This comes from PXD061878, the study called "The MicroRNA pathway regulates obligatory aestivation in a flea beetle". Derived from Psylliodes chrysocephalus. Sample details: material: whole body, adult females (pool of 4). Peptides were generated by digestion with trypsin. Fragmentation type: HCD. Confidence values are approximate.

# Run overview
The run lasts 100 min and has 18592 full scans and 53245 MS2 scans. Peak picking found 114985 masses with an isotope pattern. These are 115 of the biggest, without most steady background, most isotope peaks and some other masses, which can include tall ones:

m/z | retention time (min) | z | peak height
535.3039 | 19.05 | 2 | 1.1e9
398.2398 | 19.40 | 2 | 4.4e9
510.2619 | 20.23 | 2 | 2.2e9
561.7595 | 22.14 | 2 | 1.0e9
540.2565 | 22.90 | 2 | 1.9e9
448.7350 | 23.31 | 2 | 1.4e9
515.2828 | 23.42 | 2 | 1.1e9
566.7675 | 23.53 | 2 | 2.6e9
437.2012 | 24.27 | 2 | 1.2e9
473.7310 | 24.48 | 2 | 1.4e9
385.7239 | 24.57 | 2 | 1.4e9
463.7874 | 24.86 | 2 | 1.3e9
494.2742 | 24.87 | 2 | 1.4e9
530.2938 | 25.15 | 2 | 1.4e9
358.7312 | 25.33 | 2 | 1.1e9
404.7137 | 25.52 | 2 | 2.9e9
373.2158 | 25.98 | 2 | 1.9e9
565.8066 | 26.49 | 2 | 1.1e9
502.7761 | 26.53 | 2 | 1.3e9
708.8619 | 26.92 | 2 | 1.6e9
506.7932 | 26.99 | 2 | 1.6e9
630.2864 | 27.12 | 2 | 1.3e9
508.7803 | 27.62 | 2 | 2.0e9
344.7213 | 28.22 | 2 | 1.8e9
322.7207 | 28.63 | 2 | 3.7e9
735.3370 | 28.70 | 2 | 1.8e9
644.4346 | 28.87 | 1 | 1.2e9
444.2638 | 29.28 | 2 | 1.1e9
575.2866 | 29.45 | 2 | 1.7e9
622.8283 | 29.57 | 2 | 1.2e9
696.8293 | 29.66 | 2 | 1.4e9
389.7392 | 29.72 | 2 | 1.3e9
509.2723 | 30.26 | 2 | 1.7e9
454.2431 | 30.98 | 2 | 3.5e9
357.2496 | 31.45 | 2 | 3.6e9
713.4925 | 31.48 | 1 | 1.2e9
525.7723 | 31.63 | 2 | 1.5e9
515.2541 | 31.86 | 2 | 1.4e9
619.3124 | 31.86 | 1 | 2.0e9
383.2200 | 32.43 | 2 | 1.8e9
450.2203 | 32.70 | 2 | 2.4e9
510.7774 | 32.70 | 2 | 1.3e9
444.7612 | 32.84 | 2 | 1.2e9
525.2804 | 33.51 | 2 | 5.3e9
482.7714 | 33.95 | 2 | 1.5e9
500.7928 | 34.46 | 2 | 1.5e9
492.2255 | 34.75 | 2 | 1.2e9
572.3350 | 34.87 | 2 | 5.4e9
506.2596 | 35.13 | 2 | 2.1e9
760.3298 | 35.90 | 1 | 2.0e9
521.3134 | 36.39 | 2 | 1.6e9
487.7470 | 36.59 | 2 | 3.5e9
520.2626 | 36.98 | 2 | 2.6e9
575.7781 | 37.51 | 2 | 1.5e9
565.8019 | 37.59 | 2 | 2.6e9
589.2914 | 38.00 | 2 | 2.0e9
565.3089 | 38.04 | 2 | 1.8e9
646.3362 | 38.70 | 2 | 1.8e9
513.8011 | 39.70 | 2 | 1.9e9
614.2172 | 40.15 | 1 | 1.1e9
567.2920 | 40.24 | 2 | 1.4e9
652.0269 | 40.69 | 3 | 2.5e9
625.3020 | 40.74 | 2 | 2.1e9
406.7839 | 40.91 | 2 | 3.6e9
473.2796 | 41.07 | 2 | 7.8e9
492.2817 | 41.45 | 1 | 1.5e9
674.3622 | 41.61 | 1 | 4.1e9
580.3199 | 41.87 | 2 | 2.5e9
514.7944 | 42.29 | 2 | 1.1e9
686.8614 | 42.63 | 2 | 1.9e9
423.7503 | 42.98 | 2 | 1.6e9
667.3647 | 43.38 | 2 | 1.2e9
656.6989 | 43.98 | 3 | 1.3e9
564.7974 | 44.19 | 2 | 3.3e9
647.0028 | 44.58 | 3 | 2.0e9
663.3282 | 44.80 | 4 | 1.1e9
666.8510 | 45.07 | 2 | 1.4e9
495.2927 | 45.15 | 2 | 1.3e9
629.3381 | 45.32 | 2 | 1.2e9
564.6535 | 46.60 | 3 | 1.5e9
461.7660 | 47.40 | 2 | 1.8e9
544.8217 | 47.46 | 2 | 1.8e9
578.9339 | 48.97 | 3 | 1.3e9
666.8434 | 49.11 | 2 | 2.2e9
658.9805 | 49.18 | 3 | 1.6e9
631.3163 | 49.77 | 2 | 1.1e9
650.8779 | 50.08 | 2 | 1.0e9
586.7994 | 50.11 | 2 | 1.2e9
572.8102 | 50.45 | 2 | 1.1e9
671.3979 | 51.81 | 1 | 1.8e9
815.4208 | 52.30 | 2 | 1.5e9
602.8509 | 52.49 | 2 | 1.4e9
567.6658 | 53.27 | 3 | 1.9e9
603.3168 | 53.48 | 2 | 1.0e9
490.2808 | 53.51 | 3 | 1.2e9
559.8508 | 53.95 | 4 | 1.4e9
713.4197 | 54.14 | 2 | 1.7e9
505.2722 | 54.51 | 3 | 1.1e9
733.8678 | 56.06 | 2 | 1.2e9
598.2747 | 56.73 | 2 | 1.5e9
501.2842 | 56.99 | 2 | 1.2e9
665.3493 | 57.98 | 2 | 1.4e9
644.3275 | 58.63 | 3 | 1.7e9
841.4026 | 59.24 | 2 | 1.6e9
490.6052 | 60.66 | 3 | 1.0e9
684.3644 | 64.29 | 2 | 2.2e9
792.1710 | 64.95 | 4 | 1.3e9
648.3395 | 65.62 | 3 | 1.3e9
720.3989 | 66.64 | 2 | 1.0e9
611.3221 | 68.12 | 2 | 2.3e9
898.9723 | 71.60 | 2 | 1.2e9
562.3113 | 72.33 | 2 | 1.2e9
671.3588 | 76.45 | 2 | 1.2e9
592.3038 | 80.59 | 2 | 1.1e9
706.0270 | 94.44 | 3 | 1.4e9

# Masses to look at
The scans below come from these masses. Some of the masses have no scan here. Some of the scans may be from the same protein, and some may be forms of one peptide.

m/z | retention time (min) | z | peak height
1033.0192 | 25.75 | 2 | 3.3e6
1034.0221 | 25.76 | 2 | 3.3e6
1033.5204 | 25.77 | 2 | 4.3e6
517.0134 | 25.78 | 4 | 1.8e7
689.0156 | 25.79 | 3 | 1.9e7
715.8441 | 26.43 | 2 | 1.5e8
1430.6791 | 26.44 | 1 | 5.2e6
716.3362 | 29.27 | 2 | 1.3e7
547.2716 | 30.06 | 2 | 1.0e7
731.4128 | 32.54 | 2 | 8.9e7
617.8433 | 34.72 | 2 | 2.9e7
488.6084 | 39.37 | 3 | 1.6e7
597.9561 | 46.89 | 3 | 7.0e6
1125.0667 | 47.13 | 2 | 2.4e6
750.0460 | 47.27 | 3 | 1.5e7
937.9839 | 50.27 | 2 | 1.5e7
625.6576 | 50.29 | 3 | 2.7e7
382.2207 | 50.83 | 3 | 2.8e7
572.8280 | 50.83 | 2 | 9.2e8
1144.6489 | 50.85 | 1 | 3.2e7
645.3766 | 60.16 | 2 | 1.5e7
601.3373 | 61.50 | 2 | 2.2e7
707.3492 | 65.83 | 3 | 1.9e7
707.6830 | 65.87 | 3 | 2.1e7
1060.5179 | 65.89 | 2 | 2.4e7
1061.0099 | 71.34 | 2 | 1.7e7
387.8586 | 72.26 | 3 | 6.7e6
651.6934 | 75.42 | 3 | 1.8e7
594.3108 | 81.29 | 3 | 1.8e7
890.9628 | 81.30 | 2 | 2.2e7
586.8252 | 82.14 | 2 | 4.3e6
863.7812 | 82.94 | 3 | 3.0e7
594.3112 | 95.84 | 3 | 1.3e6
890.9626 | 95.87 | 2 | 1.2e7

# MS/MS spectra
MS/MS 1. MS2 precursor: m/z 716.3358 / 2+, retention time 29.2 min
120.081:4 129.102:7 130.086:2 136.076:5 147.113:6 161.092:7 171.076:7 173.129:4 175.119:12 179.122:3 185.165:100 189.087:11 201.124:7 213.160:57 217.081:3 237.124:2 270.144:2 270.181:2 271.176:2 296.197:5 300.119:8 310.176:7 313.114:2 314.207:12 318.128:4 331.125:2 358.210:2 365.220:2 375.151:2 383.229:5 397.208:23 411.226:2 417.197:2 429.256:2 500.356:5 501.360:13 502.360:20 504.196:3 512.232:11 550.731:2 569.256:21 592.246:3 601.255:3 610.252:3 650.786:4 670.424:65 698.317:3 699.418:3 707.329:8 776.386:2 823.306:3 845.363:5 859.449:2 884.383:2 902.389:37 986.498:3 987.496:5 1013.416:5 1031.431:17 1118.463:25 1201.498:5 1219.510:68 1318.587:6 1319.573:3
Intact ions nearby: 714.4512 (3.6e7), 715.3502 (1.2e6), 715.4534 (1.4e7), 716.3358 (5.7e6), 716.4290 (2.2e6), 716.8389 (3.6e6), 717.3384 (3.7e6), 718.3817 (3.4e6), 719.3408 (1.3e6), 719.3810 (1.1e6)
Fragment annotation:
147.113	y1+ +K
310.176	y2+ +Y
397.208	y3+ +S
512.232	y4+ +N[Deamidated]
569.256	y5+ +G
845.363	y7+ +EF
902.389	y8+ +G
1031.431	y9+ +E
1118.463	y10+ +S
1219.510	y11+ +T
1318.587	y12+ +V
213.160	b2+ +IV
314.207	b3+ +T
129.102	y1-H2O+
130.086	y1-NH3+
698.317	y6-H2O+
884.383	y8-H2O+
1013.416	y9-H2O+
550.731	y10-H2O++
1201.498	y11-H2O+
601.255	y11-H2O++
650.786	y12-H2O++
296.197	b3-H2O+
383.229	b4-H2O+
185.165	a2+
707.329	p-H2O++
161.092	internal TS-CO
171.076	internal TS-H2O
173.129	internal VT-CO
189.087	internal TS
201.124	internal VT
217.081	internal SE
300.119	internal TSE-H2O
318.128	internal TSE
375.151	internal TSEG
417.197	internal VTSE
120.081	imm. F
136.076	imm. Y
Best match: IVTSEGEFGN[Deamidated]SYK
Est. probability: 99%

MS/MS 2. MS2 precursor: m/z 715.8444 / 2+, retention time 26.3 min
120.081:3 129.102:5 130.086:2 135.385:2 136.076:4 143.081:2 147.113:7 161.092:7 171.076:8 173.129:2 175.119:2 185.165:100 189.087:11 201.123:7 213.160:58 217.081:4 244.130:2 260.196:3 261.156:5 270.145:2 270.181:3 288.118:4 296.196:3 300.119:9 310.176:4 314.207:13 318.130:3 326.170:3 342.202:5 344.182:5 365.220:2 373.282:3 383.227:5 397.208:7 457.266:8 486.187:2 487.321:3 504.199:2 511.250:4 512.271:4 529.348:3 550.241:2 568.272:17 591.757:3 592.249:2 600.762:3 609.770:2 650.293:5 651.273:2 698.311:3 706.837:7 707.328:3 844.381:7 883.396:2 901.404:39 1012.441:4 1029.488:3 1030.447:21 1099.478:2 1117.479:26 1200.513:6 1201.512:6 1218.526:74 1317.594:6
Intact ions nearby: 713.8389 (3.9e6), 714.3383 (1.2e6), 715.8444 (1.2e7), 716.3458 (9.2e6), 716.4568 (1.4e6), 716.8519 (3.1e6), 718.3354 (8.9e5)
Relative to scan 1, the neutral mass is about 0.98 Da lighter. Recurring here: that scan's b2+, b3+, y1+, y2+ and y3+. Shifted by that mass: scan 1's y4+ to 511.250, y5+ to 568.272, y7+ to 844.381, y8+ to 901.404, y9+ to 1030.447.
Fragment annotation:
147.113	y1+ +K
310.176	y2+ +Y
397.208	y3+ +S
511.250	y4+ +N
568.272	y5+ +G
844.381	y7+ +EF
901.404	y8+ +G
1030.447	y9+ +E
1117.479	y10+ +S
1218.526	y11+ +T
609.770	y11++
1317.594	y12+ +V
213.160	b2+ +IV
314.207	b3+ +T
129.102	y1-H2O+
130.086	y1-NH3+
698.311	y6-NH3+
883.396	y8-H2O+
1012.441	y9-H2O+
1099.478	y10-H2O+
550.241	y10-H2O++
1200.513	y11-H2O+
600.762	y11-H2O++
650.293	y12-H2O++
296.196	b3-H2O+
383.227	b4-H2O+
512.271	b5-H2O+
185.165	a2+
706.837	p-H2O++
707.328	p-NH3++
161.092	internal TS-CO
171.076	internal TS-H2O
173.129	internal VT-CO
189.087	internal TS
201.123	internal VT
217.081	internal SE
300.119	internal TSE-H2O
318.130	internal TSE
120.081	imm. F
136.076	imm. Y
1201.512	y11-H2O+ isotope
Best match: IVTSEGEFGNSYK
Est. probability: 99%

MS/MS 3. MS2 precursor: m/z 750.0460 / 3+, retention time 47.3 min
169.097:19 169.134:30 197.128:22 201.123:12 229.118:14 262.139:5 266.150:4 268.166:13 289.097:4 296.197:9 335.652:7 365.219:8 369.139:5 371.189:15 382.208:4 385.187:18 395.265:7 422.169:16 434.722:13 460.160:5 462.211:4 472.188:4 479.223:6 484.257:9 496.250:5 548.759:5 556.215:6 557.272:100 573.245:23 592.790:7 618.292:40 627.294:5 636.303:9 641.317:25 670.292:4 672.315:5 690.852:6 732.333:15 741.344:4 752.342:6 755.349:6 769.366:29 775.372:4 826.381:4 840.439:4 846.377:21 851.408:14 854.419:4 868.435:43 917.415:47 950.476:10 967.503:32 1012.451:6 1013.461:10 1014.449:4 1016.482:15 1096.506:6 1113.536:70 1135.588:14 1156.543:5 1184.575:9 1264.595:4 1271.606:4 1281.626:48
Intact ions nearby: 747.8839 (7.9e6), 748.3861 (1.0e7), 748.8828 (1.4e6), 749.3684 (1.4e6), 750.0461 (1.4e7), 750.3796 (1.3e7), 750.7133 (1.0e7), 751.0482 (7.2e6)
Fragment annotation:
262.139	y2+ +DK
422.169	y3+ +C[Carbamidomethyl]
618.292	y5+ +PV
732.333	y6+ +N
846.377	y7+ +N
917.415	y8+ +A
1016.482	y9+ +V
1113.536	y10+ +P
557.272	y10++
1184.575	y11+ +A
592.790	y11++
1281.626	y12+ +P
641.317	y12++
690.852	y13++ +V
573.245	b5+
670.292	b6+ +P
769.366	b7+ +V
868.435	b8+ +V
967.503	b9+ +V
1135.588	b11+ +PA
1096.506	y10-NH3+
548.759	y10-NH3++
1264.595	y12-NH3+
556.215	b5-NH3+
752.342	b7-NH3+
851.408	b8-NH3+
950.476	b9-NH3+
840.439	a8+
169.097	internal PA
169.134	internal PV-CO
197.128	internal PV
266.150	internal PAP
268.166	internal VPA
289.097	internal C[Carbamidomethyl]Q
296.197	internal PVV
365.219	internal VPAP
382.208	internal PVAN
395.265	internal PVVV
460.160	internal GNC[Carbamidomethyl]Q
472.188	internal PVC[Carbamidomethyl]D
496.250	internal PVANN
Best match: IGNC[Carbamidomethyl]QPVVVPAPVANNPVC[Carbamidomethyl]DK
Est. probability: 99%

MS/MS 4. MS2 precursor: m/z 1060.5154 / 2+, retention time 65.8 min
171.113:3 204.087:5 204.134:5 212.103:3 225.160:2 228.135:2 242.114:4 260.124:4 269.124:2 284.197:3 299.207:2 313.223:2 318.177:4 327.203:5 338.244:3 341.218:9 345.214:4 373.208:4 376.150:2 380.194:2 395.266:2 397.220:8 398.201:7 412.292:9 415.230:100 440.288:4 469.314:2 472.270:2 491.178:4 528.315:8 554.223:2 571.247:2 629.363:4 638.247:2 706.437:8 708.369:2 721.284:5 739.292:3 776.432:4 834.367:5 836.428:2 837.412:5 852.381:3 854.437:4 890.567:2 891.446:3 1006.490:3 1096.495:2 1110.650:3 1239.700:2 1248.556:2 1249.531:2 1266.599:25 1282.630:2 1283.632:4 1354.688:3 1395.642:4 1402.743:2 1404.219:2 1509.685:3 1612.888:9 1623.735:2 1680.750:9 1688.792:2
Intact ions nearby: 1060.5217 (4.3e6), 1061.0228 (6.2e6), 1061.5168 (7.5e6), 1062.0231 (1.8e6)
Fragment annotation:
204.134	y2+ +GK
318.177	y3+ +N
415.230	y4+ +P
528.315	y5+ +I
629.363	y6+ +T
776.432	y7+ +F
1006.490	y9+ +DD
1266.599	y11+ +PY
1395.642	y12+ +E
1509.685	y13+ +N
1623.735	y14+ +N
1680.750	y15+ +G
171.113	b2+ +GL
284.197	b3+ +L
341.218	b4+ +G
440.288	b5+ +V
854.437	b9+
397.220	y4-H2O+
398.201	y4-NH3+
708.369	b8-NH3+
836.428	b9-H2O+
837.412	b9-NH3+
1688.792	b16-NH3+
313.223	a4+
412.292	a5+
212.103	internal PN
269.124	internal PNG
327.203	internal LGVG
376.150	internal PYD
491.178	internal PYDD
638.247	internal PYDDF
739.292	internal PYDDFT
Best match: GLLGVGNNEPYDDFTIPNGK
Est. probability: 99%

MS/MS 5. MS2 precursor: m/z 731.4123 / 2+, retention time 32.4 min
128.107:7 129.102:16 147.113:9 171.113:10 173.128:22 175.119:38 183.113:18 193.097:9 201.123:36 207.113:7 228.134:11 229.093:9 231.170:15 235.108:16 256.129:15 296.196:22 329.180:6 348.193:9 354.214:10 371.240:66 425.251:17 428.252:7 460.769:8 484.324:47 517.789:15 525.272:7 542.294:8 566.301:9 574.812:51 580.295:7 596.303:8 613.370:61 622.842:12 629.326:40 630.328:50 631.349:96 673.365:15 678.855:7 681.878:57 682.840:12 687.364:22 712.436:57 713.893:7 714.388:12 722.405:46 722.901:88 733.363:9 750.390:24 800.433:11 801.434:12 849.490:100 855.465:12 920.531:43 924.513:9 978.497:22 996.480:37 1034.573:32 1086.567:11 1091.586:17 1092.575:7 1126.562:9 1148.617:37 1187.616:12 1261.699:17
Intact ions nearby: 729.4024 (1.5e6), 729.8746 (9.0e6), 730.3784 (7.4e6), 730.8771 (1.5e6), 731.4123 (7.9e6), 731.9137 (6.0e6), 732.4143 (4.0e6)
Fragment annotation:
175.119	y1+ +R
371.240	y3+ +PV
484.324	y4+ +L
613.370	y5+ +E
712.436	y6+ +V
849.490	y7+ +H
425.251	y7++
920.531	y8+ +A
460.769	y8++
1034.573	y9+ +N
517.789	y9++
1148.617	y10+ +N
574.812	y10++
1261.699	y11+ +L
631.349	y11++
681.878	y12++ +T
201.123	b2+ +VT
428.252	b4+ +LN
542.294	b5+ +N
750.390	b7+ +AH
978.497	b9+ +VE
1091.586	b10+ +L
354.214	y3-NH3+
566.301	y10-NH3++
622.842	y11-NH3++
673.365	y12-NH3++
183.113	b2-H2O+
296.196	b3-H2O+
525.272	b5-NH3+
596.303	b6-NH3+
733.363	b7-NH3+
173.128	a2+
722.405	p-H2O++
722.901	p-NH3++
228.134	internal LN
229.093	internal NN
329.180	internal TLN
Best match: VTLNNAHVELPVR
Est. probability: 99%

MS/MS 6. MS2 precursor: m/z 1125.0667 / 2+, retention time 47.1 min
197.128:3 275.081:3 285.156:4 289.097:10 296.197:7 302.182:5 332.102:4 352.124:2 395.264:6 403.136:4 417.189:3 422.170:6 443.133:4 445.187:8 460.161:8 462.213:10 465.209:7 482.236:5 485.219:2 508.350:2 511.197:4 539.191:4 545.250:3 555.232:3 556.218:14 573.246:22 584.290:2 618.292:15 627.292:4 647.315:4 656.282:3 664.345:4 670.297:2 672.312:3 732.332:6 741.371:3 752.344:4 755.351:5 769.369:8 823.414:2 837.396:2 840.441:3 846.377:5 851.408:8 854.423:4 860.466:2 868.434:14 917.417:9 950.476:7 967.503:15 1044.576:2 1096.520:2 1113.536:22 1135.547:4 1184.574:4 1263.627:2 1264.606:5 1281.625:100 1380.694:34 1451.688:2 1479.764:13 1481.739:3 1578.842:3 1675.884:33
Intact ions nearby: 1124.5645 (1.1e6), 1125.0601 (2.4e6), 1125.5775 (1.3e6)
Fragment annotation:
422.170	y3+ +C[Carbamidomethyl]DK
618.292	y5+ +PV
732.332	y6+ +N
846.377	y7+ +N
917.417	y8+ +A
1113.536	y10+ +PV
1184.574	y11+ +A
1281.625	y12+ +P
1380.694	y13+ +V
1479.764	y14+ +V
1578.842	y15+ +V
1675.884	y16+ +P
285.156	b3+ +IGN
445.187	b4+ +C[Carbamidomethyl]
573.246	b5+ +Q
670.297	b6+ +P
769.369	b7+ +V
868.434	b8+ +V
967.503	b9+ +V
1263.627	y12-H2O+
1264.606	y12-NH3+
555.232	b5-H2O+
556.218	b5-NH3+
752.344	b7-NH3+
851.408	b8-NH3+
950.476	b9-NH3+
417.189	a4+
545.250	a5+
741.371	a7+
840.441	a8+
197.128	internal PV
275.081	internal NC[Carbamidomethyl]
289.097	internal C[Carbamidomethyl]Q
296.197	internal PVV
332.102	internal GNC[Carbamidomethyl]
395.264	internal PVVV
403.136	internal NC[Carbamidomethyl]Q
460.161	internal GNC[Carbamidomethyl]Q
485.219	internal C[Carbamidomethyl]QPV
Best match: IGNC[Carbamidomethyl]QPVVVPAPVANNPVC[Carbamidomethyl]DK via the M+1 peak
Est. probability: 99%

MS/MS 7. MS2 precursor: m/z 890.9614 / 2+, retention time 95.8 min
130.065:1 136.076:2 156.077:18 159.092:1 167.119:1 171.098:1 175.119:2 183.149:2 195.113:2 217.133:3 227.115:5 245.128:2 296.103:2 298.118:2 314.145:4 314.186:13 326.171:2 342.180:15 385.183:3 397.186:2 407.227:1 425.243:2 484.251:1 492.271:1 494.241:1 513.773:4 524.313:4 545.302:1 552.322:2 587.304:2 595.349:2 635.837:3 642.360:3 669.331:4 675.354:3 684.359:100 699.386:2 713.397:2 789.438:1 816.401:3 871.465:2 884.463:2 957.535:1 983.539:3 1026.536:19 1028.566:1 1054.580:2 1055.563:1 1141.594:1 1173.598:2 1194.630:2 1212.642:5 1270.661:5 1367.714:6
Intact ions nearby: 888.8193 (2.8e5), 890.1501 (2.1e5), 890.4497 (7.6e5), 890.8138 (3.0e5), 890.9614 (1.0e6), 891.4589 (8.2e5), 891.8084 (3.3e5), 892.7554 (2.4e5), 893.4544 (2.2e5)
Fragment annotation:
156.077	y1+ +H
227.115	y2+ +A
314.145	y3+ +S
385.183	y4+ +A
484.251	y5+ +V
669.331	y7+ +GQ
816.401	y8+ +F
1026.536	y10+ +PL
513.773	y10++
1173.598	y11+ +F
587.304	y11++
1270.661	y12+ +P
635.837	y12++
1367.714	y13+ +P
684.359	y13++
675.354	y13-H2O++
298.118	b2-NH3+
397.186	b3-NH3+
494.241	b4-NH3+
167.119	internal PP-CO
195.113	internal PP
217.133	internal PF-CO
245.128	internal PF
342.180	internal PPF
552.322	internal PPFPL
642.360	internal PLFGQV
699.386	internal PPFPLF
159.092	imm. W
Best match: QWVPPFPLFGQVASAH
Est. probability: 99%

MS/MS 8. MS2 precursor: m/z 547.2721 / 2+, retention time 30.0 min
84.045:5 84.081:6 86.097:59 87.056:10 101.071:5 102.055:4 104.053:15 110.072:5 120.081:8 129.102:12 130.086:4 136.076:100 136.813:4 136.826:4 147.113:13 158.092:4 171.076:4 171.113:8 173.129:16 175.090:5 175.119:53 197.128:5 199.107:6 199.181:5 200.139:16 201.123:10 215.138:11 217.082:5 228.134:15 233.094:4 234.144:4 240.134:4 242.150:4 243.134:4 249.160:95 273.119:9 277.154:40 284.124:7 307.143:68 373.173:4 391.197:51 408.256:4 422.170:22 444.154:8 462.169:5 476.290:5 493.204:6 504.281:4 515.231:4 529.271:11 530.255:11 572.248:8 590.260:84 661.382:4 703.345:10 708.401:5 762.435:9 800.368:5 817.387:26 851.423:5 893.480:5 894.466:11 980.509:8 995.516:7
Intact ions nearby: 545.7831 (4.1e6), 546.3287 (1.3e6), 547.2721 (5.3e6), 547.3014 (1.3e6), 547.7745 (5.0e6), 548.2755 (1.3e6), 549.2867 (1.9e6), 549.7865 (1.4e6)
Fragment annotation:
147.113	y1+ +K
307.143	y2+ +C[Carbamidomethyl]
422.170	y3+ +N[Deamidated]
493.204	y4+ +A
590.260	y5+ +P
703.345	y6+ +L
817.387	y7+ +N
277.154	b2+ +YL
391.197	b3+ +N
504.281	b4+ +L
129.102	y1-H2O+
130.086	y1-NH3+
800.368	y7-NH3+
249.160	a2+
476.290	a4+
200.139	internal LN-CO
228.134	internal LN
284.124	internal PAN[Deamidated]
444.154	internal PAN[Deamidated]C[Carbamidomethyl]
84.081	imm. K-NH3
86.097	imm. L/I
87.056	imm. N
136.076	imm. Y
Best match: YLNLPAN[Deamidated]C[Carbamidomethyl]K
Est. probability: 99%

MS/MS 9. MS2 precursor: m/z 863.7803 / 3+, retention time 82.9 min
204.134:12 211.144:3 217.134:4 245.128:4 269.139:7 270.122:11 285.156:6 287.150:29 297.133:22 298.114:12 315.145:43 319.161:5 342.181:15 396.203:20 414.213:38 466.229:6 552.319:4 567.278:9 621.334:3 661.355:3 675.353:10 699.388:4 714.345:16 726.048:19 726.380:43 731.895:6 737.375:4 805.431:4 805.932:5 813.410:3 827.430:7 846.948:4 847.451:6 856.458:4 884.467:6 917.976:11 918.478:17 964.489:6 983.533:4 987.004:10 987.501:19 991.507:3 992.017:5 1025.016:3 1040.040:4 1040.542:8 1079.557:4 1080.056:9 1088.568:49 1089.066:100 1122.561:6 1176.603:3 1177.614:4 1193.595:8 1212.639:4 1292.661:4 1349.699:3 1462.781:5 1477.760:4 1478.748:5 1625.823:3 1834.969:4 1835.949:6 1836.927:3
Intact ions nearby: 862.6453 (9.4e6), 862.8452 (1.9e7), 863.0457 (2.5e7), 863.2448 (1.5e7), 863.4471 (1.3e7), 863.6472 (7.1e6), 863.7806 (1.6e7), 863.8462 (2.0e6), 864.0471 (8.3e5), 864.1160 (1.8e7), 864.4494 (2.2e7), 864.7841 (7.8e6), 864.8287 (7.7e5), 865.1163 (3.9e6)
Compared with scan 7, this peptide measures about 808.41 Da heavier. Moved by the same mass, divided by the ion's charge: scan 7's y1+ to 964.489 (y8+ here), y3+ to 1122.561 (y10+ here), y4+ to 1193.595 (y11+ here), y5+ to 1292.661 (y12+ here), y10++ to 917.976 (y17++ here).
Fragment annotation:
204.134	y2+ +GK
319.161	y3+ +D
466.229	y4+ +F
567.278	y5+ +T
714.345	y6+ +F
827.430	y7+ +I
964.489	y8+ +H
1122.561	y10+ +SA
1193.595	y11+ +A
1292.661	y12+ +V
917.976	y17++
991.507	y18++ +F
1040.040	y19++ +P
1088.568	y20++ +P
726.048	y20+++
315.145	b2+ +QW
414.213	b3+ +V
1079.557	y20-H2O++
1080.056	y20-NH3++
297.133	b2-H2O+
396.203	b3-H2O+
737.375	b6-H2O+
287.150	a2+
211.144	internal PL
217.134	internal PF-CO
245.128	internal PF
285.156	internal GQV
342.181	internal PPF
552.319	internal PPFPL
699.388	internal PPFPLF
726.380	y20+++ isotope
918.478	y17++ isotope
992.017	y18++ isotope
1040.542	y19++ isotope
1089.066	y20++ isotope
Best match: QWVPPFPLFGQVASAHIFTFDGK
Est. probability: 99%

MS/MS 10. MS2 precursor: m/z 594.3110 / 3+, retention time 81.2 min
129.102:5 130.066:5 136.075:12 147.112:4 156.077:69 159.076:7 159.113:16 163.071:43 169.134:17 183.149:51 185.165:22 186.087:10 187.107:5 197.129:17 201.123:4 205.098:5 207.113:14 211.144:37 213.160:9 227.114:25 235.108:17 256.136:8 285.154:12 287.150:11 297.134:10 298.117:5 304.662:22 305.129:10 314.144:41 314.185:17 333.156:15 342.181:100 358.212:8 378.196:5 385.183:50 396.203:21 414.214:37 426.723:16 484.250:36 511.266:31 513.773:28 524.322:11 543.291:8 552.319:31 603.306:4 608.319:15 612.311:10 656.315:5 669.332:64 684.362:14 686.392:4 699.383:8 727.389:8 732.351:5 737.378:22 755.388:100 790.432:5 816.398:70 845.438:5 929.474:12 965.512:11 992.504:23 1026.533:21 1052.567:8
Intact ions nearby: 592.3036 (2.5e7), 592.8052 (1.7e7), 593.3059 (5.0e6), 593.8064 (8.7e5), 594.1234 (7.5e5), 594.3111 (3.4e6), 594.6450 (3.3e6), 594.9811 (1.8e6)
The same neutral mass as scan 7, in a different charge state, but 15 min earlier. Recurring here: scan 7's y3+, y4+, y5+, y7+, y8+, y10+, y10++ and y13++.
Fragment annotation:
156.077	y1+ +H
227.114	y2+ +A
314.144	y3+ +S
385.183	y4+ +A
484.250	y5+ +V
612.311	y6+ +Q
669.332	y7+ +G
816.398	y8+ +F
929.474	y9+ +L
1026.533	y10+ +P
513.773	y10++
684.362	y13++ +PPF
414.214	b3+ +QWV
511.266	b4+ +P
608.319	b5+ +P
755.388	b6+ +F
965.512	b8+ +PL
297.134	b2-H2O+
298.117	b2-NH3+
396.203	b3-H2O+
737.378	b6-H2O+
287.150	a2+
727.389	a6+
159.076	internal AS
169.134	internal VP-CO
183.149	internal PL-CO
186.087	internal GQ
197.129	internal VP
205.098	internal FG
211.144	internal PL
285.154	internal GQV
333.156	internal FGQ
342.181	internal PPF
358.212	internal FPL
543.291	internal PLFGQ
552.319	internal PPFPL
699.383	internal PPFPLF
Best match: QWVPPFPLFGQVASAH
Est. probability: 99%

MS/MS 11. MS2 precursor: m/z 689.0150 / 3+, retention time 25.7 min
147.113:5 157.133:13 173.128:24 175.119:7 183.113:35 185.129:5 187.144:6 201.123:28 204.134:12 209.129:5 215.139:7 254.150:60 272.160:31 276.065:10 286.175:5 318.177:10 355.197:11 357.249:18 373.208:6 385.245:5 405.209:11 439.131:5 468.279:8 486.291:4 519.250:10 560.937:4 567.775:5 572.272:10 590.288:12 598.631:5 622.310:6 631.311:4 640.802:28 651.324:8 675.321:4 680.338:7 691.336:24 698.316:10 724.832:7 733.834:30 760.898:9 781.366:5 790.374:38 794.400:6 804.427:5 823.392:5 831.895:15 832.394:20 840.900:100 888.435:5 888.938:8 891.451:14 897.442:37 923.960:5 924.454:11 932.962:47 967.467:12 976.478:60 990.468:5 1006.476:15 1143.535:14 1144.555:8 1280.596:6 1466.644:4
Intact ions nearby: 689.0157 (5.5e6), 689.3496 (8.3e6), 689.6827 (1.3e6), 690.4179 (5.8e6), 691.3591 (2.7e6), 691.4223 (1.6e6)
Fragment annotation:
147.113	y1+ +K
204.134	y2+ +G
318.177	y3+ +N
405.209	y4+ +S
519.250	y5+ +N
590.288	y6+ +A
691.336	y7+ +T
804.427	y8+ +I
891.451	y9+ +S
1006.476	y10+ +D
1143.535	y11+ +H
572.272	y11++
1280.596	y12+ +H
640.802	y12++
698.316	y13++ +D
733.834	y14++ +A
790.374	y15++ +L
840.900	y16++ +T
897.442	y17++ +I
598.631	y17+++
932.962	y18++ +A
976.478	y19++ +S
651.324	y19+++
201.123	b2+ +IS
272.160	b3+ +A
385.245	b4+ +I
486.291	b5+ +T
631.311	b12++
724.832	y14-H2O++
781.366	y15-H2O++
831.895	y16-H2O++
832.394	y16-NH3++
888.435	y17-H2O++
923.960	y18-H2O++
924.454	y18-NH3++
967.467	y19-H2O++
183.113	b2-H2O+
254.150	b3-H2O+
468.279	b5-H2O+
622.310	b12-H2O++
173.128	a2+
357.249	a4+
157.133	internal AI-CO
185.129	internal AI
187.144	internal IT-CO
215.139	internal IT
286.175	internal AIT
373.208	internal SAIT
888.938	y17-H2O++ isotope
Best match: ISAITLADHHDSITANSNGK
Est. probability: 99%

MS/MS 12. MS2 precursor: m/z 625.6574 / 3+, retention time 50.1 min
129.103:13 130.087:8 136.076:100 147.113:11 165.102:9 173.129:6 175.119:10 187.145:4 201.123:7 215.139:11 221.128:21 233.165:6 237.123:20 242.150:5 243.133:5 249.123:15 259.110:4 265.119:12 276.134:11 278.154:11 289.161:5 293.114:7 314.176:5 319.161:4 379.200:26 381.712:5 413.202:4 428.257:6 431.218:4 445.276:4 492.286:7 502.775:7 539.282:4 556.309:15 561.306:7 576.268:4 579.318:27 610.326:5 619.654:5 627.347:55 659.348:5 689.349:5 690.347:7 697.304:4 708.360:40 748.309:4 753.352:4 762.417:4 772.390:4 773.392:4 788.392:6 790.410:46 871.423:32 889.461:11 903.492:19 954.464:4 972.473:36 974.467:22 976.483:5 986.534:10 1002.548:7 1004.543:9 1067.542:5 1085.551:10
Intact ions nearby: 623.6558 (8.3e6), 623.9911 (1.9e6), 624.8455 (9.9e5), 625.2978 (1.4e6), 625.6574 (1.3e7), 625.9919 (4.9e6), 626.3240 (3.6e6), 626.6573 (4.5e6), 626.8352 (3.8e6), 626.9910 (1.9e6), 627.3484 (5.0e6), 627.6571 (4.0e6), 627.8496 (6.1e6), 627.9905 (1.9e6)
Fragment annotation:
147.113	y1+ +K
278.154	y2+ +M
379.200	y3+ +T
492.286	y4+ +I
579.318	y5+ +S
708.360	y6+ +E
871.423	y7+ +Y
972.473	y8+ +T
1085.551	y9+ +L
556.309	b5+
627.347	b6+ +A
314.176	b6++
790.410	b7+ +Y
903.492	b8+ +L
1004.543	b9+ +T
502.775	b9++
129.103	y1-H2O+
130.087	y1-NH3+
561.306	y5-H2O+
690.347	y6-H2O+
954.464	y8-H2O+
1067.542	y9-H2O+
539.282	b5-NH3+
610.326	b6-NH3+
986.534	b9-H2O+
762.417	a7+
619.654	p-H2O+++
173.129	internal SI-CO
187.145	internal LT-CO
201.123	internal SI
215.139	internal LT
237.123	internal TY-CO
242.150	internal LQ
243.133	internal EL
265.119	internal TY
293.114	internal YE
136.076	imm. Y
Best match: KGELQAYLTYESITMK
Est. probability: 99%

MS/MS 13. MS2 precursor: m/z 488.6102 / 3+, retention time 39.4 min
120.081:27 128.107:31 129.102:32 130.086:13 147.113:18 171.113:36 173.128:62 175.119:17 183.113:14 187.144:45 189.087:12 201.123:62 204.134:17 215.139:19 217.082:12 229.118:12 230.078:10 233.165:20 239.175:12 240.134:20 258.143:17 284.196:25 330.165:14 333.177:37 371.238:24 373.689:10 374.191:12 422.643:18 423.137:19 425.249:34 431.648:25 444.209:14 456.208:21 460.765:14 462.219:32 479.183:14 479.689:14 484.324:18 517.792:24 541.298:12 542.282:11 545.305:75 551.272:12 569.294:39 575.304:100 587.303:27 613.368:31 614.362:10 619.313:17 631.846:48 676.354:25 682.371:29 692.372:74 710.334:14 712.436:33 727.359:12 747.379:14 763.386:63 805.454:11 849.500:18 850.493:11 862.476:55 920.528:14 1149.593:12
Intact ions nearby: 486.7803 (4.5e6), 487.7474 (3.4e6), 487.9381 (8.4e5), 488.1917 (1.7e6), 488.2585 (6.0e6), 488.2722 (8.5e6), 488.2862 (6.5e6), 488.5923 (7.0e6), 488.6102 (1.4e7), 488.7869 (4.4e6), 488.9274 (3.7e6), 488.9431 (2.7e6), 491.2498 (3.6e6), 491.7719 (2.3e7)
Fragment annotation:
175.119	y1+ +R
371.238	y3+ +PV
484.324	y4+ +L
613.368	y5+ +E
712.436	y6+ +V
849.500	y7+ +H
425.249	y7++
920.528	y8+ +A
460.765	y8++
517.792	y9++ +N
1149.593	y10+ +N[Deamidated]
575.304	y10++
631.846	y11++ +L
682.371	y12++ +T
201.123	b2+ +VT
183.113	b2-H2O+
173.128	a2+
330.165	internal TLN[Deamidated]
444.209	internal TLN[Deamidated]N
Best match: VTLN[Deamidated]NAHVELPVR via the M+1 peak
Est. probability: 85%
Not ruled out: VTLNN[Deamidated]AHVELPVR via the M+1 peak, 5%

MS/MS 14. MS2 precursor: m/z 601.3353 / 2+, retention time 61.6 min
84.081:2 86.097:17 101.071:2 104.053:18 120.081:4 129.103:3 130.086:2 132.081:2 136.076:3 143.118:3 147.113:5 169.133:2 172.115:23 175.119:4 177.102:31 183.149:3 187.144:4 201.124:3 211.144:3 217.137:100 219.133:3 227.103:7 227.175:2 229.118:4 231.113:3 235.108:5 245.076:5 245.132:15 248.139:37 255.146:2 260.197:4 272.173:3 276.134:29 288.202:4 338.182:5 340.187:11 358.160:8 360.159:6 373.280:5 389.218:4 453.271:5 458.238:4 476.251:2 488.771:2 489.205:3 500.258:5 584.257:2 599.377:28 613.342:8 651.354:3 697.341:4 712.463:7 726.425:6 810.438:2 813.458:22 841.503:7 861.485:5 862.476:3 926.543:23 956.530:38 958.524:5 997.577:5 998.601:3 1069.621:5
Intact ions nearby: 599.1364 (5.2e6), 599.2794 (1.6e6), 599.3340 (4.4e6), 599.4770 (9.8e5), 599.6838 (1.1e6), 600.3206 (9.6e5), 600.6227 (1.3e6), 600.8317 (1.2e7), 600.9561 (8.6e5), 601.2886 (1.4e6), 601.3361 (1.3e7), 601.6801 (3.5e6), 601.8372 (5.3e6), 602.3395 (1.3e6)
Fragment annotation:
175.119	y1+ +R
272.173	y2+ +P
500.258	y4+ +NN
613.342	y5+ +L
726.425	y6+ +L
813.458	y7+ +S
926.543	y8+ +L
997.577	y9+ +A
276.134	b2+ +[Carbamidomethyl]-FA
389.218	b3+ +L
476.251	b4+ +S
255.146	y2-NH3+
458.238	b4-H2O+
177.102	a1+
248.139	a2+
86.097	imm. L/I
120.081	imm. F
Best match: [Carbamidomethyl]-FALSLLNNPR
Est. probability: 85%

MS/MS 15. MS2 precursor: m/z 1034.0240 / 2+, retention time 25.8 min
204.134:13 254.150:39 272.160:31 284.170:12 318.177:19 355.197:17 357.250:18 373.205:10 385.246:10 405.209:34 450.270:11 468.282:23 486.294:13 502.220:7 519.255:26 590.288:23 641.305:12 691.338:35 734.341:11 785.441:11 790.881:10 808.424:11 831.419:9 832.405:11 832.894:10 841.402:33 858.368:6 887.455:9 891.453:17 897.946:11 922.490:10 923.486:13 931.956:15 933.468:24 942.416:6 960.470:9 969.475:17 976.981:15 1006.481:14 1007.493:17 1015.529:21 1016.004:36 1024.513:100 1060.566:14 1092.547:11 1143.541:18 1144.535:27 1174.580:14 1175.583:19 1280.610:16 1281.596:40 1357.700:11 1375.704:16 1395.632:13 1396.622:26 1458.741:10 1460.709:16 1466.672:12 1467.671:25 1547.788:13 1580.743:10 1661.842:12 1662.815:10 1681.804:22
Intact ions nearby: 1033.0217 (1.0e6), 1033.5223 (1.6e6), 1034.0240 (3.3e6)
Fragment annotation:
204.134	y2+ +GK
318.177	y3+ +N
405.209	y4+ +S
519.255	y5+ +N
590.288	y6+ +A
691.338	y7+ +T
891.453	y9+ +SI
1006.481	y10+ +D
1143.541	y11+ +H
1280.610	y12+ +H
1395.632	y13+ +D
1466.672	y14+ +A
272.160	b3+ +ISA
385.246	b4+ +I
486.294	b5+ +T
785.441	b8+ +LAD
922.490	b9+ +H
1174.580	b11+ +HD
502.220	y5-NH3+
254.150	b3-H2O+
468.282	b5-H2O+
357.250	a4+
1024.513	p-NH3++
923.486	b9+ isotope
1007.493	y10+ isotope
1144.535	y11+ isotope
1175.583	b11+ isotope
1467.671	y14+ isotope
Best match: ISAITLADHHDSITANSNGK via the M+2 peak
Est. probability: 99%

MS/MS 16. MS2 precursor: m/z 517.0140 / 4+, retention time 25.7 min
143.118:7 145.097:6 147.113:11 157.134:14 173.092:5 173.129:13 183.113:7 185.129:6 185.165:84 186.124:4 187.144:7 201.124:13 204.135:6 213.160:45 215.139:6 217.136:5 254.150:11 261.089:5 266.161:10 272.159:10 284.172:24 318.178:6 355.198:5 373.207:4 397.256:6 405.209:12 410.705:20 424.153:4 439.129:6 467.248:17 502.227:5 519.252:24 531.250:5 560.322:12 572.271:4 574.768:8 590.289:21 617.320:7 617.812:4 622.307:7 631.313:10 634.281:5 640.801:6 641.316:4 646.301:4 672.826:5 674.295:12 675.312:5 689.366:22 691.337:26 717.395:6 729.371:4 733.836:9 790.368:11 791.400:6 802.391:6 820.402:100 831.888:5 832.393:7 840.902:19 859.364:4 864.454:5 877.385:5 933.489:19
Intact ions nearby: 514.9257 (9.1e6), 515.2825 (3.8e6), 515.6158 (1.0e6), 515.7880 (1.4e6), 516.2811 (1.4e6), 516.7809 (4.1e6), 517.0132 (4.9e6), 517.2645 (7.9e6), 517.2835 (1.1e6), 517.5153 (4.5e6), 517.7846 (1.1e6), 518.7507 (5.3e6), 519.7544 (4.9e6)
The same neutral mass as scan 11, at another charge and at about the same time. Recurring here: scan 11's y5+, y6+, y7+, y11++, y12++, y14++, y15++ and y16++.
Fragment annotation:
147.113	y1+ +K
204.135	y2+ +G
318.178	y3+ +N
405.209	y4+ +S
519.252	y5+ +N
590.289	y6+ +A
691.337	y7+ +T
572.271	y11++
640.801	y12++ +H
733.836	y14++ +AD
790.368	y15++ +L
840.902	y16++ +T
622.307	y18+++ +AI
201.124	b2+ +IS
272.159	b3+ +A
631.313	b12++
186.124	y2-H2O+
502.227	y5-NH3+
831.888	y16-H2O++
832.393	y16-NH3++
183.113	b2-H2O+
254.150	b3-H2O+
729.371	b14-H2O++
173.129	a2+
373.207	internal SAIT
Best match: ISAITLADHHDSITANSNGK
Est. probability: 99%

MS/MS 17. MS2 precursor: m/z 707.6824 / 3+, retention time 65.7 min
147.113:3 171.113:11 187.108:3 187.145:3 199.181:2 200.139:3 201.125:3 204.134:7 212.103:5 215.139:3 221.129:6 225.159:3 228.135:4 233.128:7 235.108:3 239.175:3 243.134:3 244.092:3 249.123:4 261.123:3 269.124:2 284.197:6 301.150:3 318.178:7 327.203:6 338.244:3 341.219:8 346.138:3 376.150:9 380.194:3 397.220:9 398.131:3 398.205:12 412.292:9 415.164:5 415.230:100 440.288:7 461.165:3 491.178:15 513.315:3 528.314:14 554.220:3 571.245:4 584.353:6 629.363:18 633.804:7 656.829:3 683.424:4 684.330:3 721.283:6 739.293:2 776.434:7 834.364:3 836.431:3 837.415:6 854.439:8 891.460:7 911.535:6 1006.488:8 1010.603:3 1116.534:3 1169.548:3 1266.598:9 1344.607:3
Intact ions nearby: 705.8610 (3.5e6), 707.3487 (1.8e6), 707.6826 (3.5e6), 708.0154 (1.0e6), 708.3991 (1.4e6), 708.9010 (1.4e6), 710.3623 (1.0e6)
Fragment annotation:
147.113	y1+ +K
204.134	y2+ +G
318.178	y3+ +N
415.230	y4+ +P
528.314	y5+ +I
629.363	y6+ +T
776.434	y7+ +F
891.460	y8+ +D
1006.488	y9+ +D
1169.548	y10+ +Y
1266.598	y11+ +P
633.804	y11++
171.113	b2+ +GL
284.197	b3+ +L
341.219	b4+ +G
440.288	b5+ +V
854.439	b9+
1344.607	b13+
187.108	y2-NH3+
301.150	y3-NH3+
397.220	y4-H2O+
398.205	y4-NH3+
836.431	b9-H2O+
837.415	b9-NH3+
412.292	a5+
187.145	internal TI-CO
212.103	internal PN
215.139	internal TI
221.129	internal FT-CO
233.128	internal PY-CO
244.092	internal NE
249.123	internal FT
261.123	internal PY
269.124	internal PNG
327.203	internal LGVG
376.150	internal PYD
491.178	internal PYDD
739.293	internal PYDDFT
Best match: GLLGVGNNEPYDDFTIPNGK via the M+1 peak
Est. probability: 99%

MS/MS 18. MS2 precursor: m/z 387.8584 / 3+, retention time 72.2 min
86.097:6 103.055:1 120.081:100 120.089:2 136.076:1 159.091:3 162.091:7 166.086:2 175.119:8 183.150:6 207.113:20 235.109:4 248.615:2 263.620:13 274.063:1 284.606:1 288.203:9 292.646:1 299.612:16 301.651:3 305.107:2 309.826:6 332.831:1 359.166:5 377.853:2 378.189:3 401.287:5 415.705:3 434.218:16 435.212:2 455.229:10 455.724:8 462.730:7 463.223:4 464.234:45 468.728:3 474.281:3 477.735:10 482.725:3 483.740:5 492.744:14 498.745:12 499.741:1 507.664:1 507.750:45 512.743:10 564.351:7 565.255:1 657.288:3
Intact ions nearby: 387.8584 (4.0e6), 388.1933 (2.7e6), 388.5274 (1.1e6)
Fragment annotation:
175.119	y1+ +R
288.203	y2+ +L
401.287	y3+ +L
564.351	y4+ +Y
359.166	y5++ +D[Cation:Ca]
415.705	y6++ +I
464.234	y7++ +P
309.826	y7+++
507.750	y8++ +S
235.109	b2+ +FS
455.229	y7-H2O++
455.724	y7-NH3++
498.745	y8-H2O++
207.113	a2+
86.097	imm. L/I
120.081	imm. F
136.076	imm. Y
Best match: FSPIDYLLR + a calcium ion in place of two protons (+37.947 Da) (site open)
Est. probability: 90%

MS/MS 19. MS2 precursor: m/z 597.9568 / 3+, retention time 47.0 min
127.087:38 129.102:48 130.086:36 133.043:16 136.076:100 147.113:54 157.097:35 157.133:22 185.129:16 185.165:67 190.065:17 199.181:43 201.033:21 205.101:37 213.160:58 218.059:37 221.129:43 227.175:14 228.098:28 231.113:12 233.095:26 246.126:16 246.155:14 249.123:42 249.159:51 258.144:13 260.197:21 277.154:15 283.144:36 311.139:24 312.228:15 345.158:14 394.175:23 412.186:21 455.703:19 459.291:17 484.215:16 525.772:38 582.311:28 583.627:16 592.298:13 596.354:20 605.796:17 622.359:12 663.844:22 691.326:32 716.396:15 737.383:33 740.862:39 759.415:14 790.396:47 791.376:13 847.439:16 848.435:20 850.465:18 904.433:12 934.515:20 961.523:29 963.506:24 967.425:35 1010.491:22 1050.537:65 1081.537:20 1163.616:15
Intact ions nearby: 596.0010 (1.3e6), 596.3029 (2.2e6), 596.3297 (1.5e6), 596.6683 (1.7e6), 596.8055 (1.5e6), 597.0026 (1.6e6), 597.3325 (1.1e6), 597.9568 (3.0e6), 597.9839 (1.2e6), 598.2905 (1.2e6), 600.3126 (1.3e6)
Fragment annotation:
147.113	y1+ +K
260.197	y2+ +L
459.291	y4+ +AQ
596.354	y5+ +H
759.415	y6+ +Y
963.506	y8+ +GF
1050.537	y9+ +S
525.772	y9++
1163.616	y10+ +I
582.311	y10++
663.844	y11++ +Y
737.383	y12++ +F
218.059	b2+ +GC[Carbamidomethyl]
129.102	y1-H2O+
130.086	y1-NH3+
190.065	a2+
258.144	internal ISG
394.175	internal TFY-H2O
412.186	internal TFY
133.043	imm. C(cam)
136.076	imm. Y
Best match: GC[Carbamidomethyl]TFYISGFYHAQLK
Est. probability: 99%
Likely co-fragmented peptide: IAC[Carbamidomethyl]LDFSLQK [z=2] - b2+ 185.129, b3+ 345.158, y5+ 622.359, y7+ 850.465, y8+ 1010.491, y9+ 1081.537

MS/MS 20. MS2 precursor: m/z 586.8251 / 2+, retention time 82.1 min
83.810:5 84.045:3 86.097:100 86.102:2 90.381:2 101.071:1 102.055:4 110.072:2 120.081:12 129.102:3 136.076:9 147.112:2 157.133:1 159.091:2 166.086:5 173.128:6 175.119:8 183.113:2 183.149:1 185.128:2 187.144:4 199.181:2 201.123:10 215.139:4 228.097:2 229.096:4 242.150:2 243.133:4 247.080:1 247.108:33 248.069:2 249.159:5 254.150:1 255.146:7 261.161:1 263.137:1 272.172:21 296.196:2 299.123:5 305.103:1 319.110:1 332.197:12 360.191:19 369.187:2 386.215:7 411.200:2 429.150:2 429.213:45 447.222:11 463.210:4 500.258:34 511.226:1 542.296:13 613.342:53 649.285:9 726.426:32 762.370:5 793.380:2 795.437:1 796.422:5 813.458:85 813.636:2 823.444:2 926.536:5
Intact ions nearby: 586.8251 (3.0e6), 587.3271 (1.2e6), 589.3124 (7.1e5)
Relative to scan 14, the neutral mass is about 29.02 Da lighter. The peaks in common include scan 14's y1+, y2+, y4+, y5+, y6+, y7+ and y8+. Shifted by that mass: scan 14's b2+ to 247.108, b3+ to 360.191, b4+ to 447.222.
Fragment annotation:
175.119	y1+ +R
272.172	y2+ +P
386.215	y3+ +N
500.258	y4+ +N
613.342	y5+ +L
726.426	y6+ +L
813.458	y7+ +S
926.536	y8+ +L
247.108	b2+ +[Formyl]-FA
360.191	b3+ +L
447.222	b4+ +S
255.146	y2-NH3+
369.187	y3-NH3+
229.096	b2-H2O+
429.213	b4-H2O+
542.296	b5-H2O+
332.197	a3+
157.133	internal AL-CO
173.128	internal LS-CO
183.113	internal LS-H2O
185.128	internal AL
201.123	internal LS
86.097	imm. L/I
120.081	imm. F
Best match: [Formyl]-FALSLLNNPR
Est. probability: 90%

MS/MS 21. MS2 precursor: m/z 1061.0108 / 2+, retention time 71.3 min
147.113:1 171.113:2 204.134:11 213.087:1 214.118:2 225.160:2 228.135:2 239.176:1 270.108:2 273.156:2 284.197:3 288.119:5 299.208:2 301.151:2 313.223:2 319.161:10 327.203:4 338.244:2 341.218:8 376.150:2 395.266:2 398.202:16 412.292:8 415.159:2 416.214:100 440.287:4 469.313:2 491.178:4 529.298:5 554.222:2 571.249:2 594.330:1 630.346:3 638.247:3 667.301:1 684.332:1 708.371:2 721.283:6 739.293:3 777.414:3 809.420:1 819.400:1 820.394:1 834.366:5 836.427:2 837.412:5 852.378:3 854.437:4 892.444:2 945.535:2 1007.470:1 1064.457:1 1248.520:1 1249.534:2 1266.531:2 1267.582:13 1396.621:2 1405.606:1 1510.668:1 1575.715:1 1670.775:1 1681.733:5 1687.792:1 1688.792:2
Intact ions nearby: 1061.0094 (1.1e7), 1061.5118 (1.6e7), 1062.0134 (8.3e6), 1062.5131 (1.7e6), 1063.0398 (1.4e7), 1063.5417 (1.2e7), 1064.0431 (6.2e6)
Relative to scan 4, the neutral mass is about 0.99 Da heavier. The peaks in common include that scan's b2+, b3+, b4+, b5+, b9+ and y2+. Shifted by that mass: scan 4's y3+ to 319.161, y4+ to 416.214, y5+ to 529.298, y6+ to 630.346, y7+ to 777.414.
Fragment annotation:
147.113	y1+ +K
204.134	y2+ +G
319.161	y3+ +N[Deamidated]
416.214	y4+ +P
529.298	y5+ +I
630.346	y6+ +T
777.414	y7+ +F
892.444	y8+ +D
1007.470	y9+ +D
1267.582	y11+ +PY
1396.621	y12+ +E
1510.668	y13+ +N
1681.733	y15+ +GN
171.113	b2+ +GL
284.197	b3+ +L
341.218	b4+ +G
440.287	b5+ +V
854.437	b9+
301.151	y3-H2O+
398.202	y4-H2O+
594.330	b7-NH3+
708.371	b8-NH3+
836.427	b9-H2O+
837.412	b9-NH3+
1687.792	b16-H2O+
1688.792	b16-NH3+
313.223	a4+
412.292	a5+
213.087	internal PN[Deamidated]
214.118	internal GVG
270.108	internal PN[Deamidated]G
327.203	internal LGVG
376.150	internal PYD
415.159	internal GNNE
491.178	internal PYDD
638.247	internal PYDDF
739.293	internal PYDDFT
Best match: GLLGVGNNEPYDDFTIPN[Deamidated]GK
Est. probability: 99%

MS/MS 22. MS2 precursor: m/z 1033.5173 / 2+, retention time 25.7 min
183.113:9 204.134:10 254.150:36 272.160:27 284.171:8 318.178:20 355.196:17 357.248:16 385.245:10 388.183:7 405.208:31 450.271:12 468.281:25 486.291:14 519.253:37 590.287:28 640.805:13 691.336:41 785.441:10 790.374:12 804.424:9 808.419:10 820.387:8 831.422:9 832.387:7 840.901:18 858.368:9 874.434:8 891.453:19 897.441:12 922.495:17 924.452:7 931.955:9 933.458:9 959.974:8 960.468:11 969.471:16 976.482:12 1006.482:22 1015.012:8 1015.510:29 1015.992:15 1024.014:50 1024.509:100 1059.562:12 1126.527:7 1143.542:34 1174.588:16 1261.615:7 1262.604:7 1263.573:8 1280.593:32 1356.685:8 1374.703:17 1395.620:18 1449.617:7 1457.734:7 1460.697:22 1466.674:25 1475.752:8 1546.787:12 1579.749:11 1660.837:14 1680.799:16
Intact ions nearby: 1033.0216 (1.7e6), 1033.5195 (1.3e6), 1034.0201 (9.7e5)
Fragment annotation:
204.134	y2+ +GK
318.178	y3+ +N
405.208	y4+ +S
519.253	y5+ +N
590.287	y6+ +A
691.336	y7+ +T
804.424	y8+ +I
891.453	y9+ +S
1006.482	y10+ +D
1143.542	y11+ +H
1280.593	y12+ +H
640.805	y12++
1395.620	y13+ +D
1466.674	y14+ +A
1579.749	y15+ +L
790.374	y15++
1680.799	y16+ +T
840.901	y16++
897.441	y17++ +I
976.482	y19++ +SA
272.160	b3+ +ISA
385.245	b4+ +I
486.291	b5+ +T
785.441	b8+ +LAD
922.495	b9+ +H
1059.562	b10+ +H
1174.588	b11+ +D
1261.615	b12+ +S
1374.703	b13+ +I
1475.752	b14+ +T
1546.787	b15+ +A
1660.837	b16+ +N
874.434	b17++ +S
959.974	b19++ +NG
388.183	y4-NH3+
1126.527	y11-NH3+
1262.604	y12-H2O+
1263.573	y12-NH3+
1449.617	y14-NH3+
832.387	y16-NH3++
924.452	y18-NH3++
183.113	b2-H2O+
254.150	b3-H2O+
468.281	b5-H2O+
1356.685	b13-H2O+
1457.734	b14-H2O+
357.248	a4+
1024.014	p-H2O++
1024.509	p-NH3++
960.468	b19++ isotope
Best match: ISAITLADHHDSITANSNGK via the M+1 peak
Est. probability: 99%

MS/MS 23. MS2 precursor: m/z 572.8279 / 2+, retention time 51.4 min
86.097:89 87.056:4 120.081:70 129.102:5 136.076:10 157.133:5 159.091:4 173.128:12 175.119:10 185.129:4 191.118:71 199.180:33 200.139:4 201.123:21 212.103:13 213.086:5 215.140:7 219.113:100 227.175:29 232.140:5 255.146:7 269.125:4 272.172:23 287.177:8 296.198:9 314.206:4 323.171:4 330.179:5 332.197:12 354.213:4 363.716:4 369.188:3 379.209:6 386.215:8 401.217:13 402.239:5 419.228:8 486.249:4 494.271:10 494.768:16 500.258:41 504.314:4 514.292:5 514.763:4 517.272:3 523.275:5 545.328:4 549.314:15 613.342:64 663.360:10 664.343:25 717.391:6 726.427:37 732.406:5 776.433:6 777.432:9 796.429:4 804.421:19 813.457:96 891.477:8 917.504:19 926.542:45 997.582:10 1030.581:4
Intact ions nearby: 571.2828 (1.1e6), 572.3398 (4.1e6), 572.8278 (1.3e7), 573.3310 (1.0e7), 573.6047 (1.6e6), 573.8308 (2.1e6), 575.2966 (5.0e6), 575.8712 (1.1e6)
Compared with scan 14, this peptide measures about 57.01 Da lighter. Recurring here: scan 14's y1+, y2+, y4+, y5+, y6+, y7+, y8+ and y9+. Moved by the same mass: scan 14's b2+ to 219.113, b3+ to 332.197, b4+ to 419.228.
Fragment annotation:
175.119	y1+ +R
272.172	y2+ +P
386.215	y3+ +N
500.258	y4+ +N
613.342	y5+ +L
726.427	y6+ +L
363.716	y6++
813.457	y7+ +S
926.542	y8+ +L
997.582	y9+ +A
219.113	b2+ +FA
332.197	b3+ +L
419.228	b4+ +S
255.146	y2-NH3+
369.188	y3-NH3+
796.429	y7-NH3+
401.217	b4-H2O+
191.118	a2+
157.133	internal AL-CO
173.128	internal LS-CO
185.129	internal AL
199.180	internal LL-CO
201.123	internal LS
212.103	internal NP
227.175	internal LL
296.198	internal LSL-H2O
314.206	internal LSL
86.097	imm. L/I
87.056	imm. N
120.081	imm. F
Best match: FALSLLNNPR
Est. probability: 99%

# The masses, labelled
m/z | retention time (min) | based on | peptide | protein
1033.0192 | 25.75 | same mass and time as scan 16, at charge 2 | ISAITLADHHDSITANSNGK | Apolipophorin (A0A9P0CET2)
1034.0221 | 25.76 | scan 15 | ISAITLADHHDSITANSNGK via the M+2 peak | Apolipophorin (A0A9P0CET2)
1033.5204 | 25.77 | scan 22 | ISAITLADHHDSITANSNGK via the M+1 peak | Apolipophorin (A0A9P0CET2)
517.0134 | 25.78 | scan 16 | ISAITLADHHDSITANSNGK | Apolipophorin (A0A9P0CET2)
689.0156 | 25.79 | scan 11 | ISAITLADHHDSITANSNGK | Apolipophorin (A0A9P0CET2)
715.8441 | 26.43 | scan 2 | IVTSEGEFGNSYK | Apolipophorin (A0A9P0CET2)
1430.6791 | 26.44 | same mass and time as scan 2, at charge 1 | IVTSEGEFGNSYK | Apolipophorin (A0A9P0CET2)
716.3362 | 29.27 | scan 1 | IVTSEGEFGN[Deamidated]SYK | Apolipophorin (A0A9P0CET2)
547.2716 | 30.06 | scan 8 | YLNLPAN[Deamidated]C[Carbamidomethyl]K | Apolipophorin (A0A9P0CET2)
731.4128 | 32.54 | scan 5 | VTLNNAHVELPVR | Apolipophorin (A0A9P0CET2)
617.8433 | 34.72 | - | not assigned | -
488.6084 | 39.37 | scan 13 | VTLN[Deamidated]NAHVELPVR via the M+1 peak | Apolipophorin (A0A9P0CET2)
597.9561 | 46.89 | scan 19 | GC[Carbamidomethyl]TFYISGFYHAQLK | Apolipophorin (A0A9P0CET2)
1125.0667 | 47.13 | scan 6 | IGNC[Carbamidomethyl]QPVVVPAPVANNPVC[Carbamidomethyl]DK via the M+1 peak | Apolipophorin (A0A9P0CET2)
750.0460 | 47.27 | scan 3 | IGNC[Carbamidomethyl]QPVVVPAPVANNPVC[Carbamidomethyl]DK | Apolipophorin (A0A9P0CET2)
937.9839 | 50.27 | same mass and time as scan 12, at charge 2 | KGELQAYLTYESITMK | Apolipophorin (A0A9P0CET2)
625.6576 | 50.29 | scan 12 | KGELQAYLTYESITMK | Apolipophorin (A0A9P0CET2)
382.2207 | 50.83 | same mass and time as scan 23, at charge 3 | FALSLLNNPR | Apolipophorin (A0A9P0CET2)
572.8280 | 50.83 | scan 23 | FALSLLNNPR | Apolipophorin (A0A9P0CET2)
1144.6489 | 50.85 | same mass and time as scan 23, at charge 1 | FALSLLNNPR | Apolipophorin (A0A9P0CET2)
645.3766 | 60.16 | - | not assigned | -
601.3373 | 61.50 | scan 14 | [Carbamidomethyl]-FALSLLNNPR | Apolipophorin (A0A9P0CET2)
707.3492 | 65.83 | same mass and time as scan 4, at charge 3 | GLLGVGNNEPYDDFTIPNGK | Apolipophorin (A0A9P0CET2)
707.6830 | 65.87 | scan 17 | GLLGVGNNEPYDDFTIPNGK via the M+1 peak | Apolipophorin (A0A9P0CET2)
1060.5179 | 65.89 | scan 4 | GLLGVGNNEPYDDFTIPNGK | Apolipophorin (A0A9P0CET2)
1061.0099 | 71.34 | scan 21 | GLLGVGNNEPYDDFTIPN[Deamidated]GK | Apolipophorin (A0A9P0CET2)
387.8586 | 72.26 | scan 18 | FSPIDYLLR plus a calcium ion in place of two protons (+37.947 Da), site not determined | Apolipophorin (A0A9P0CET2)
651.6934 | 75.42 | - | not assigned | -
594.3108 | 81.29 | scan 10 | QWVPPFPLFGQVASAH | Apolipophorin (A0A9P0CET2)
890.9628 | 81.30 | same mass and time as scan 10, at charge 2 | QWVPPFPLFGQVASAH | Apolipophorin (A0A9P0CET2)
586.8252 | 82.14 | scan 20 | [Formyl]-FALSLLNNPR | Apolipophorin (A0A9P0CET2)
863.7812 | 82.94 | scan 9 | QWVPPFPLFGQVASAHIFTFDGK | Apolipophorin (A0A9P0CET2)
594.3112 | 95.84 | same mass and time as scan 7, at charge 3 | QWVPPFPLFGQVASAH | Apolipophorin (A0A9P0CET2)
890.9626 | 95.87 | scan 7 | QWVPPFPLFGQVASAH | Apolipophorin (A0A9P0CET2)

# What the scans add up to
- Scans 1, 2, 3, 4, 5, 6, 7, 8, 9, 10, 11, 12, 13, 14, 15, 16, 17, 18, 19, 20, 21, 22 and 23: 12 peptides of Apolipophorin (PSYICH_LOCUS3168, A0A9P0CET2). These scans cover residues 2769-2777, 2787-2828, 2851-2899 and 2914-2982 of its 3356 residues.